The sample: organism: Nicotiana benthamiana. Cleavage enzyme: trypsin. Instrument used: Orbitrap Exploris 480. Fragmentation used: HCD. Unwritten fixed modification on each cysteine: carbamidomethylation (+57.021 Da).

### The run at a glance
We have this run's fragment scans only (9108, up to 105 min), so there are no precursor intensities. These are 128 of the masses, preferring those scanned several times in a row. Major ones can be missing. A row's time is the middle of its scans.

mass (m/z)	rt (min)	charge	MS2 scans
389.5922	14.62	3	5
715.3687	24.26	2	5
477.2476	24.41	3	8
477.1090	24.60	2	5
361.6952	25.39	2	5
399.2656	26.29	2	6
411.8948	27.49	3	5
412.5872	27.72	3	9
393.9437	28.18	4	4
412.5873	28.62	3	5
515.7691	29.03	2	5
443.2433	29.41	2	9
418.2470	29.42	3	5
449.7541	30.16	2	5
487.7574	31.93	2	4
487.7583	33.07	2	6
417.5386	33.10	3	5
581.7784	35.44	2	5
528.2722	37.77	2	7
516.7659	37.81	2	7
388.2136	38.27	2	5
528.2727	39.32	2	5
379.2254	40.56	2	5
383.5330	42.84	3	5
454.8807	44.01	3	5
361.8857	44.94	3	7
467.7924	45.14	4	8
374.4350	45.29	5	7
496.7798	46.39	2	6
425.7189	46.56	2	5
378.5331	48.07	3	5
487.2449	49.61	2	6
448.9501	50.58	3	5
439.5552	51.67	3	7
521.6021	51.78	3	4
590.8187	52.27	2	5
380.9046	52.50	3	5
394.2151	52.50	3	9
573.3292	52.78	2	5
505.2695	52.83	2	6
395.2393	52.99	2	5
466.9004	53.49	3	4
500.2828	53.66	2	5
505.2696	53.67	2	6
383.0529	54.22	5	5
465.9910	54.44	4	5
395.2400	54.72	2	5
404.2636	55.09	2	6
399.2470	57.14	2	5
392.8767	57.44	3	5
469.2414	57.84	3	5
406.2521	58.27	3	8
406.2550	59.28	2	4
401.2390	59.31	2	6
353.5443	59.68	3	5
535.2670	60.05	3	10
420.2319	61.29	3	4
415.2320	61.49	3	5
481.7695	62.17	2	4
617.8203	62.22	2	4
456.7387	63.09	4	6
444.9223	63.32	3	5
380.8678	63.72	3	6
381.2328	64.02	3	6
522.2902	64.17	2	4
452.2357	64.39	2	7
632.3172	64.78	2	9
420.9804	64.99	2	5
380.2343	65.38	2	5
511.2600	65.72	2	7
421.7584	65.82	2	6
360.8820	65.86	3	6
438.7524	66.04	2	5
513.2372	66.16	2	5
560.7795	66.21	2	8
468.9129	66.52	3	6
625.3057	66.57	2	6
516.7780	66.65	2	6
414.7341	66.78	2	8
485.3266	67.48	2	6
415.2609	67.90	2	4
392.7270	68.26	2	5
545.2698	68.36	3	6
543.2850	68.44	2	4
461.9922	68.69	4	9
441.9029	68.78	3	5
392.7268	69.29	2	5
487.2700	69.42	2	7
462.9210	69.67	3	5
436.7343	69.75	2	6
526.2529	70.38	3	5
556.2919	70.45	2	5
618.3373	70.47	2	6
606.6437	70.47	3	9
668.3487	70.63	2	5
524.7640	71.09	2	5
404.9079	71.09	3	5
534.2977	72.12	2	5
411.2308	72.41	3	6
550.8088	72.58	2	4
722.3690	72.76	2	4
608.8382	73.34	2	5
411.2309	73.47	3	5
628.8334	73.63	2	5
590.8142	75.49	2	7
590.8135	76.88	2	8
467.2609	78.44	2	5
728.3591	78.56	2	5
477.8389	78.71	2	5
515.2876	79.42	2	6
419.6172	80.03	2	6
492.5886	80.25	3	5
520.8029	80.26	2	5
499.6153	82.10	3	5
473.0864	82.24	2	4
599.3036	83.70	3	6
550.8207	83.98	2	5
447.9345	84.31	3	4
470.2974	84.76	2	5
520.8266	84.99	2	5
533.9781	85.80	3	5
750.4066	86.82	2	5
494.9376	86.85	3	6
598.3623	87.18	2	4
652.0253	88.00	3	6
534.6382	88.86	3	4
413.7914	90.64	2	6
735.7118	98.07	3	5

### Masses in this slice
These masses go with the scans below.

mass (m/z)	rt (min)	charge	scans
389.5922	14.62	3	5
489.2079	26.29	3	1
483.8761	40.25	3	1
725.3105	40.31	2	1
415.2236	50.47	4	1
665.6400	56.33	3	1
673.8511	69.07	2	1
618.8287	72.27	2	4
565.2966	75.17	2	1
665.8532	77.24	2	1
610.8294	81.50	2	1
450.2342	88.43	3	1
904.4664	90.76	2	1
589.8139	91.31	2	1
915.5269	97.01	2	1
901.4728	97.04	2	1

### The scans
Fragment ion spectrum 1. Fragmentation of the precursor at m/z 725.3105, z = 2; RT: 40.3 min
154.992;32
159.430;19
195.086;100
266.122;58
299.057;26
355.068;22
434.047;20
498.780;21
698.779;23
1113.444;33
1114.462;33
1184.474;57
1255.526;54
Shortlist:
* GHAAGQGGSCGFGMR: 0.60
What each peak is: 1113.444 [y11] | 1184.474 [y12] | 1255.526 [y13] | 195.086 [b2] | 266.122 [b3]

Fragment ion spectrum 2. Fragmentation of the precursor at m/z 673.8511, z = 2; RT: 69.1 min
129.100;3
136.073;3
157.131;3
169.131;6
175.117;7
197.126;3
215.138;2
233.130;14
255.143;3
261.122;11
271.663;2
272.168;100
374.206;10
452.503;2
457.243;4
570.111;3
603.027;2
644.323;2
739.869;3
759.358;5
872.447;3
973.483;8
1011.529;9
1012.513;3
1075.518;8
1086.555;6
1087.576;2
Shortlist:
* M(+15.99)LLTLDEKDPR: 0.99
What each peak is: 175.117 [y1] | 272.168 [y2] | 644.323 [y5] | 759.358 [y6] | 872.447 [y7] | 973.483 [y8] | 1086.555 [y9] | 261.122 [b2] | 374.206 [b3] | 1075.518 [b9] | 255.143 [y2-NH3] | 197.126 [b2-CH4SO] | 457.243 [b4-H2O] | 1011.529 [b9-CH4SO] | 233.130 [a2] | 215.138 [int(LT)]

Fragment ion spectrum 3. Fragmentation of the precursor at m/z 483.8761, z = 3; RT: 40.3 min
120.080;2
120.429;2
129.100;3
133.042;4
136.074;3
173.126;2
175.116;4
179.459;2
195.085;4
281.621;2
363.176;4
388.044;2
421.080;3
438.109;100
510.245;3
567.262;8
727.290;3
Shortlist:
* GHAAGQGGSCGFGMR: 0.90
What each peak is: 175.116 [y1] | 363.176 [y3] | 510.245 [y4] | 567.262 [y5] | 727.290 [y6] | 195.085 [b2] | 281.621 [b7-NH3^2] | 120.080 [F immonium] | 133.042 [C(cam) immonium]

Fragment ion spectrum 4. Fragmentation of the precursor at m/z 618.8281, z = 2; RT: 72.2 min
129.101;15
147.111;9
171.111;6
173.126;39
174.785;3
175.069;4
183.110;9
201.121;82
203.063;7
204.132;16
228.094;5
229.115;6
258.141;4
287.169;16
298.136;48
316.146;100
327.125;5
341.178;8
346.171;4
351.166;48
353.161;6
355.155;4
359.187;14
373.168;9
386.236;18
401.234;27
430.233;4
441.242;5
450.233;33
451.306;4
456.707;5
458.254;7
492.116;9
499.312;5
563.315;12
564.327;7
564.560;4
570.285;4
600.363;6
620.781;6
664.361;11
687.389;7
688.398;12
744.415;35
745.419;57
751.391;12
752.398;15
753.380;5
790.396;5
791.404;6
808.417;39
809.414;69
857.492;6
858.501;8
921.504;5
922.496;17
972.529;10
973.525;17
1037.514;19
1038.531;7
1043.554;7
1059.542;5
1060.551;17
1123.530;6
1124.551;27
Shortlist:
* ISDIGSTIVM(+15.99)GK: 0.99
What each peak is: 147.111 [y1] | 204.132 [y2] | 351.166 [y3] | 450.233 [y4] | 563.315 [y5] | 664.361 [y6] | 751.391 [y7] | 808.417 [y8] | 921.504 [y9] | 201.121 [b2] | 316.146 [b3] | 129.101 [y1-H2O] | 287.169 [y3-CH4SO] | 386.236 [y4-CH4SO] | 600.363 [y6-CH4SO] | 744.415 [y8-CH4SO] | 790.396 [y8-H2O] | 972.529 [y10-CH4SO] | 183.110 [b2-H2O] | 298.136 [b3-H2O] | 173.126 [a2] | 171.111 [int(IG)] | 175.069 [int(SD-CO)] | 203.063 [int(SD)] | 229.115 [int(DI)] | 258.141 [int(IGS)] | 359.187 [int(IGST)] | 373.168 [int(SDIG)] | 401.234 [int(STIV)]

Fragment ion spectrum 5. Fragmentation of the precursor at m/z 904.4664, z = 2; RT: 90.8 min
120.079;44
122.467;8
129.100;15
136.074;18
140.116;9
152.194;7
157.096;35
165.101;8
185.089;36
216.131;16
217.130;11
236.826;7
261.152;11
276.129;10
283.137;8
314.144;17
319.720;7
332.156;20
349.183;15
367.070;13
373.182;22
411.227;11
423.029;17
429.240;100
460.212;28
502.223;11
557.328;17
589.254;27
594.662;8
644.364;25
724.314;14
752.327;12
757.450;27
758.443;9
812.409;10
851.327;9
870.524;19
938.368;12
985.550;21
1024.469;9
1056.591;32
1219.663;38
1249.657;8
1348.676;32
Shortlist:
* SPFQEYADILSKPANK: 0.99
What each peak is: 261.152 [y2] | 429.240 [y4] | 557.328 [y5] | 644.364 [y6] | 757.450 [y7] | 870.524 [y8] | 985.550 [y9] | 1056.591 [y10] | 1219.663 [y11] | 1348.676 [y12] | 812.409 [y14^2] | 185.089 [b2] | 332.156 [b3] | 460.212 [b4] | 589.254 [b5] | 938.368 [b8] | 129.100 [y1-H2O] | 411.227 [y4-H2O] | 314.144 [b3-H2O] | 157.096 [a2] | 216.131 [int(SK)] | 276.129 [int(FQ)] | 283.137 [int(PAN)] | 373.182 [int(PFQ)] | 502.223 [int(PFQE)] | 120.079 [F immonium] | 136.074 [Y immonium]

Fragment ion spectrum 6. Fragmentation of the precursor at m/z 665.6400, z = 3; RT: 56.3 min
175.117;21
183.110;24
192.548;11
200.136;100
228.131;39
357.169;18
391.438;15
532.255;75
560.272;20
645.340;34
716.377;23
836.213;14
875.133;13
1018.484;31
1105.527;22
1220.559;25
Shortlist:
* NLETTSEDSGGSTAIGYHR: 0.90
What each peak is: 175.117 [y1] | 532.255 [y4] | 645.340 [y5] | 716.377 [y6] | 1105.527 [y11] | 1220.559 [y12] | 228.131 [b2] | 357.169 [b3] | 200.136 [a2]

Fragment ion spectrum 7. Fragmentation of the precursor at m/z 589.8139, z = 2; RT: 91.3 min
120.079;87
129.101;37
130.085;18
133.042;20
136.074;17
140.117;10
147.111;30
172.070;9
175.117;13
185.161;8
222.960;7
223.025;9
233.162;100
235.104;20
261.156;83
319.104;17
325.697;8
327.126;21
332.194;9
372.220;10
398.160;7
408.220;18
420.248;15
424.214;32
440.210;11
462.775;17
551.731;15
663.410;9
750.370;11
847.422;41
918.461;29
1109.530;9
Shortlist:
* FLAPNDIFNK: 0.99
What each peak is: 147.111 [y1] | 408.220 [y3] | 750.370 [y6] | 847.422 [y7] | 424.214 [y7^2] | 261.156 [b2] | 332.194 [b3] | 918.461 [b8] | 129.101 [y1-H2O] | 130.085 [y1-NH3] | 233.162 [a2] | 327.126 [int(PND)] | 398.160 [int(APND)] | 440.210 [int(PNDI)] | 120.079 [F immonium]

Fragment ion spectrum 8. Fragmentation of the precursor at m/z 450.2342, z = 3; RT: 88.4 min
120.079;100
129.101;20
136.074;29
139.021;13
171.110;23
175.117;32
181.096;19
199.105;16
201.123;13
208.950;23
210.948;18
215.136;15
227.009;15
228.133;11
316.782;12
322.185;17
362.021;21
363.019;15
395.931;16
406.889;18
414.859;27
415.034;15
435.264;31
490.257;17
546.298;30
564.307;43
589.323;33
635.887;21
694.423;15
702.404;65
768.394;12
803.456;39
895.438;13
Shortlist:
* KSTYTGFELFR: 0.99
What each peak is: 175.117 [y1] | 322.185 [y2] | 435.264 [y3] | 564.307 [y4] | 768.394 [y6] | 546.298 [y4-H2O] | 199.105 [b2-NH3] | 120.079 [F immonium] | 136.074 [Y immonium]

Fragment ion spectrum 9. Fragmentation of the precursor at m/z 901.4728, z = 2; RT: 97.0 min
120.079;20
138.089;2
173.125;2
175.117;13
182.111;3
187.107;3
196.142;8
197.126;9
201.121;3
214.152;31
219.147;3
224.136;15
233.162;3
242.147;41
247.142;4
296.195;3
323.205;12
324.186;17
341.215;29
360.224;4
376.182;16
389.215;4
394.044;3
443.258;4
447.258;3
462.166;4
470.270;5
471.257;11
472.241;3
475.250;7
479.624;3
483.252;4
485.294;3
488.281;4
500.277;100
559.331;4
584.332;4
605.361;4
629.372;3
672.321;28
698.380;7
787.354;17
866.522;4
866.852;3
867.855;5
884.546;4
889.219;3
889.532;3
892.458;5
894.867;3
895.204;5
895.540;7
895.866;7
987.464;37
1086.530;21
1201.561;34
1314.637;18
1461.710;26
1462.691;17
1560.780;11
Shortlist:
* QLVFLDVSIDGDPVER: 0.99
What each peak is: 175.117 [y1] | 500.277 [y4] | 672.321 [y6] | 787.354 [y7] | 987.464 [y9] | 1086.530 [y10] | 1201.561 [y11] | 1314.637 [y12] | 1461.710 [y13] | 1560.780 [y14] | 242.147 [b2] | 341.215 [b3] | 488.281 [b4] | 483.252 [y4-NH3] | 224.136 [b2-H2O] | 323.205 [b3-H2O] | 324.186 [b3-NH3] | 470.270 [b4-H2O] | 471.257 [b4-NH3] | 584.332 [b5-NH3] | 698.380 [b6-H2O] | 214.152 [a2] | 892.458 [p-H2O^2] | 173.125 [int(SI-CO)] | 187.107 [int(VS)] | 197.126 [int(PV)] | 201.121 [int(SI)] | 219.147 [int(VF-CO)] | 247.142 [int(VF)] | 360.224 [int(LVF)] | 376.182 [int(FLD)] | 475.250 [int(VFLD)] | 120.079 [F immonium]

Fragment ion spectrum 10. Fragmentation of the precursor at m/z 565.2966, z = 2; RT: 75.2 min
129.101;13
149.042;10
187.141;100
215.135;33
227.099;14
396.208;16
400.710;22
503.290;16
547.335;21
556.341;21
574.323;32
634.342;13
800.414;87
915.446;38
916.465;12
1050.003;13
Shortlist:
* TLDPEAALGSR: 0.90
What each peak is: 503.290 [y5] | 574.323 [y6] | 800.414 [y8] | 400.710 [y8^2] | 915.446 [y9] | 215.135 [b2] | 187.141 [a2] | 227.099 [int(PE)]

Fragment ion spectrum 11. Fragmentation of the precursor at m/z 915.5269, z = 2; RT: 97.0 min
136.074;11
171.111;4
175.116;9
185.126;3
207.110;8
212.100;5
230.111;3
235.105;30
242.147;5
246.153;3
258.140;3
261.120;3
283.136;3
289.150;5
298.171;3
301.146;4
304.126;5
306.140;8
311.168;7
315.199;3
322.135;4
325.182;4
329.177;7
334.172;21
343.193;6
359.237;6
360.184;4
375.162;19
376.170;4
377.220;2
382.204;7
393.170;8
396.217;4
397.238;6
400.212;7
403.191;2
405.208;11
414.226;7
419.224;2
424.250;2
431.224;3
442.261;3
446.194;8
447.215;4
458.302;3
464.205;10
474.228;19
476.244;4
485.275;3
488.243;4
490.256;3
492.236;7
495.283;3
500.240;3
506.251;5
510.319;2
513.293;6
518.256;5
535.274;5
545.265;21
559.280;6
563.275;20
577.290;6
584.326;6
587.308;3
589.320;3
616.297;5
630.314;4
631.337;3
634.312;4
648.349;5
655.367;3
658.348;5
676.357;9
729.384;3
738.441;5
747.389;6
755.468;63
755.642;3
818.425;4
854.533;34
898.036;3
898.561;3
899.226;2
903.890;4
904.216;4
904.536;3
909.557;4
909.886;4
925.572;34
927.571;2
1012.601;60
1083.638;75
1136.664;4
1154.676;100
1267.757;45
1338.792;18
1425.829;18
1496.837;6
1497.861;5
Shortlist:
* YAVASAIAASAVPSLVLAR: 0.99
What each peak is: 175.116 [y1] | 246.153 [y2] | 359.237 [y3] | 458.302 [y4] | 755.468 [y7] | 854.533 [y8] | 925.572 [y9] | 1012.601 [y10] | 1083.638 [y11] | 1154.676 [y12] | 1267.757 [y13] | 1338.792 [y14] | 1425.829 [y15] | 235.105 [b2] | 334.172 [b3] | 405.208 [b4] | 492.236 [b5] | 563.275 [b6] | 676.357 [b7] | 747.389 [b8] | 818.425 [b9] | 738.441 [y7-NH3] | 1136.664 [y12-H2O] | 474.228 [b5-H2O] | 545.265 [b6-H2O] | 658.348 [b7-H2O] | 729.384 [b8-H2O] | 207.110 [a2] | 171.111 [int(AV)] | 185.126 [int(AI)] | 212.100 [int(ASA-H2O)] | 230.111 [int(ASA)] | 242.147 [int(AVA)] | 258.140 [int(VAS)] | 298.171 [int(PSL)] | 301.146 [int(AASA)] | 329.177 [int(AVAS)] | 343.193 [int(ASAI)] | 397.238 [int(VPSL)] | 510.319 [int(PSLVL)] | 136.074 [Y immonium]

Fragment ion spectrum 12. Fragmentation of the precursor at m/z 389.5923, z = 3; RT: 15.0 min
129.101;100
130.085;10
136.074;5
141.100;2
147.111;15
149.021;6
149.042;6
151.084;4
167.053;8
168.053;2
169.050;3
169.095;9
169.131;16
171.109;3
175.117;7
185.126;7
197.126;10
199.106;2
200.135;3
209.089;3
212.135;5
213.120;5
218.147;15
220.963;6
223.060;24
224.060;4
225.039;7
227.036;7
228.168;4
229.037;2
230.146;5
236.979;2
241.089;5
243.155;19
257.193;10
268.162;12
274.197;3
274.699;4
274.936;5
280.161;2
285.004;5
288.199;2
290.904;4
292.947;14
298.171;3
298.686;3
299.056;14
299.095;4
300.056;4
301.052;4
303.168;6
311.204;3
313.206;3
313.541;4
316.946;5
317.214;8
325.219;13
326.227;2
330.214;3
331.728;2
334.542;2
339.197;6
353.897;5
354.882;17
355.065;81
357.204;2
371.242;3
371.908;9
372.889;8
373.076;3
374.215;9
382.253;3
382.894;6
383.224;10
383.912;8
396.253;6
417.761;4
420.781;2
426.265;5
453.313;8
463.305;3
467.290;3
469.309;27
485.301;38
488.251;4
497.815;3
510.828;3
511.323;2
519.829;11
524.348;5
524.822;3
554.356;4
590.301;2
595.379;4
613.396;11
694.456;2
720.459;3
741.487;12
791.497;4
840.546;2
Shortlist:
* KTPVKKPAVAK: 0.99
What each peak is: 147.111 [y1] | 218.147 [y2] | 317.214 [y3] | 485.301 [y5] | 243.155 [y5^2] | 613.396 [y6] | 741.487 [y7] | 840.546 [y8] | 420.781 [y8^2] | 469.309 [y9^2] | 313.206 [y9^3] | 519.829 [y10^2] | 230.146 [b2] | 426.265 [b4] | 554.356 [b5] | 510.828 [b10^2] | 129.101 [y1-H2O] | 130.085 [y1-NH3] | 200.135 [y2-H2O] | 298.686 [y6-NH3^2] | 212.135 [b2-H2O] | 213.120 [b2-NH3] | 383.912 [p-NH3^3] | 268.162 [int(PAV)] | 280.161 [int(TPV-H2O)] | 298.171 [int(TPV)] | 325.219 [int(PVK)] | 339.197 [int(PAVA)] | 396.253 [int(KPAV)] | 453.313 [int(PVKK)]

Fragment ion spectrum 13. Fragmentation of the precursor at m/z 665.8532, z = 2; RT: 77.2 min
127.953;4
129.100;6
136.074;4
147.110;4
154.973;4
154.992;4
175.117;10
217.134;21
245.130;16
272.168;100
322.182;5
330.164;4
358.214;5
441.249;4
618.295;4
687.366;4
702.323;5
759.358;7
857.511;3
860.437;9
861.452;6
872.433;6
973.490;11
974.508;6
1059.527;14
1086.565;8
Against scan 2, this peptide measures about 16.00 Da lighter. The peaks in common include scan 2's y1, y2, y6, y7, y8 and y9. Moved by the same mass: scan 2's b2 to 245.130, b3 to 358.214, b9 to 1059.527.
Shortlist:
* MLLTLDEKDPR: 0.99
What each peak is: 175.117 [y1] | 272.168 [y2] | 759.358 [y6] | 872.433 [y7] | 973.490 [y8] | 1086.565 [y9] | 245.130 [b2] | 358.214 [b3] | 687.366 [b6] | 1059.527 [b9] | 441.249 [b4-H2O] | 217.134 [a2] | 330.164 [int(TLD)]

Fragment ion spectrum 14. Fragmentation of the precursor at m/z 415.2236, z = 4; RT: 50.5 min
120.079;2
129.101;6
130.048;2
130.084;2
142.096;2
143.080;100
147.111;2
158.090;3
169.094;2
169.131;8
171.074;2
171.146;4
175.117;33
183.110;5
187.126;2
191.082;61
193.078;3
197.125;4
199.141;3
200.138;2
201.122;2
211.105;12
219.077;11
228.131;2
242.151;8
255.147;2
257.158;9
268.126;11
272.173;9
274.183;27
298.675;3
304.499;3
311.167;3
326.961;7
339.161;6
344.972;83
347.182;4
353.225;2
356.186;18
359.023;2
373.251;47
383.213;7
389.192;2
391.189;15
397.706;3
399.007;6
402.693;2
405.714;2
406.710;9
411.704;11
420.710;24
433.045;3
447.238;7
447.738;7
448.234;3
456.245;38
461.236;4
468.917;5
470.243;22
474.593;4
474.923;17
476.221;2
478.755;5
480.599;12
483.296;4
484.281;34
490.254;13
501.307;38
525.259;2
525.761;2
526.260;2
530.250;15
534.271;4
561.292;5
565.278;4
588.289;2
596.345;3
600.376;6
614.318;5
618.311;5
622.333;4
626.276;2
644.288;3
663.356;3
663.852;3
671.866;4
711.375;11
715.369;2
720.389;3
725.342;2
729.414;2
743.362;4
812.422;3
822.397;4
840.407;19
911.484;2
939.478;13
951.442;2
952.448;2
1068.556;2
Shortlist:
* SMPVRKDDEVQVVR: 0.99
What each peak is: 175.117 [y1] | 274.183 [y2] | 373.251 [y3] | 187.126 [y3^2] | 501.307 [y4] | 600.376 [y5] | 729.414 [y6] | 622.333 [y10^2] | 671.866 [y11^2] | 720.389 [y12^2] | 480.599 [y12^3] | 219.077 [b2] | 158.090 [y1-NH3] | 257.158 [y2-NH3] | 483.296 [y4-H2O] | 484.281 [y4-NH3] | 663.356 [y11-NH3^2] | 191.082 [a2] | 353.225 [int(PVR)] | 596.345 [int(PVRKD)]

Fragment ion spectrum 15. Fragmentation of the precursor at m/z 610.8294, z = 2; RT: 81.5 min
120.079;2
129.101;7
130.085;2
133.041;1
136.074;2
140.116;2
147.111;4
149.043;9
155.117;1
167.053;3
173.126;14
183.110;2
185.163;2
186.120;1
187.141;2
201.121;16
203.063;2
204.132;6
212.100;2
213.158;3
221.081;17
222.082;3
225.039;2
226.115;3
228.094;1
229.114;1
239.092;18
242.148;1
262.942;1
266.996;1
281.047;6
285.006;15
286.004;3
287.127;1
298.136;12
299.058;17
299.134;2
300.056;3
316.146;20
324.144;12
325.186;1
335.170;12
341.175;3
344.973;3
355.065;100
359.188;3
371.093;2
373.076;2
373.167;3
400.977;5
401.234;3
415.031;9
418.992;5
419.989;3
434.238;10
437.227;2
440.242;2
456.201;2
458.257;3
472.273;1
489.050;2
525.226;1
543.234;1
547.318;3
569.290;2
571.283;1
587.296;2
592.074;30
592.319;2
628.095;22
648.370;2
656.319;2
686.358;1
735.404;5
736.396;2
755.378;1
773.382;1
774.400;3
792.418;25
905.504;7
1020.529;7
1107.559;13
Against scan 4, this peptide measures about 16.00 Da lighter. Recurring here: that scan's b2, b3, y1 and y2. Moved by the same mass: scan 4's y3 to 335.170, y4 to 434.238, y5 to 547.318, y6 to 648.370, y7 to 735.404.
Shortlist:
* ISDIGSTIVMGK: 0.99
What each peak is: 147.111 [y1] | 204.132 [y2] | 335.170 [y3] | 434.238 [y4] | 547.318 [y5] | 648.370 [y6] | 735.404 [y7] | 792.418 [y8] | 905.504 [y9] | 1020.529 [y10] | 1107.559 [y11] | 201.121 [b2] | 316.146 [b3] | 129.101 [y1-H2O] | 130.085 [y1-NH3] | 186.120 [y2-H2O] | 183.110 [b2-H2O] | 298.136 [b3-H2O] | 656.319 [b7-H2O] | 173.126 [a2] | 359.188 [int(IGST)] | 373.167 [int(SDIG)] | 401.234 [int(STIV)]

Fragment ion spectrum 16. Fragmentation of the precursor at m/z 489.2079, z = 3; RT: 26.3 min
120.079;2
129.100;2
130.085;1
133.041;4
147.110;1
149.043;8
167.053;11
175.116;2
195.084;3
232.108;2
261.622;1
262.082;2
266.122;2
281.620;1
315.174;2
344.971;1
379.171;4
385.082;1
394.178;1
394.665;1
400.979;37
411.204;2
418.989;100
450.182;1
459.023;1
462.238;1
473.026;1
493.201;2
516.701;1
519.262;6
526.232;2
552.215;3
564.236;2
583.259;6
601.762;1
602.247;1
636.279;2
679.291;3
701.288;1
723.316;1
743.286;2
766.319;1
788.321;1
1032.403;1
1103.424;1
Compared with scan 3, the neutral mass is about 16.00 Da heavier. The peaks in common include scan 3's b2 and y1. Shifted by that mass: that scan's y3 to 379.171, y4 to 526.232, y5 to 583.259, y6 to 743.286.
Shortlist:
* GHAAGQGGSCGFGM(+15.99)R: 0.90
What each peak is: 175.116 [y1] | 379.171 [y3] | 526.232 [y4] | 583.259 [y5] | 743.286 [y6] | 195.084 [b2] | 266.122 [b3] | 394.178 [b5] | 261.622 [b6^2] | 636.279 [b8] | 723.316 [b9] | 315.174 [y3-CH4SO] | 462.238 [y4-CH4SO] | 519.262 [y5-CH4SO] | 679.291 [y6-CH4SO] | 766.319 [y7-CH4SO] | 281.620 [b7-NH3^2] | 120.079 [F immonium] | 133.041 [C(cam) immonium]

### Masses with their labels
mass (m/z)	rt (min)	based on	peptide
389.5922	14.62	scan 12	KTPVKKPAVAK
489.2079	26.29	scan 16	GHAAGQGGSCGFGM(+15.99)R
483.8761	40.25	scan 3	GHAAGQGGSCGFGMR
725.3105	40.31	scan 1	GHAAGQGGSCGFGMR (uncertain)
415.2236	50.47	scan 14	SMPVRKDDEVQVVR
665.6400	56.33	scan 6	NLETTSEDSGGSTAIGYHR
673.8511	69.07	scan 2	M(+15.99)LLTLDEKDPR
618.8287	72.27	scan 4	ISDIGSTIVM(+15.99)GK
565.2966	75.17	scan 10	TLDPEAALGSR
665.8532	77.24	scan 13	MLLTLDEKDPR
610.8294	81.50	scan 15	ISDIGSTIVMGK
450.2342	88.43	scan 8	KSTYTGFELFR
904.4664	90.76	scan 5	SPFQEYADILSKPANK
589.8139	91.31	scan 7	FLAPNDIFNK
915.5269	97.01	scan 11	YAVASAIAASAVPSLVLAR
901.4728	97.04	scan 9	QLVFLDVSIDGDPVER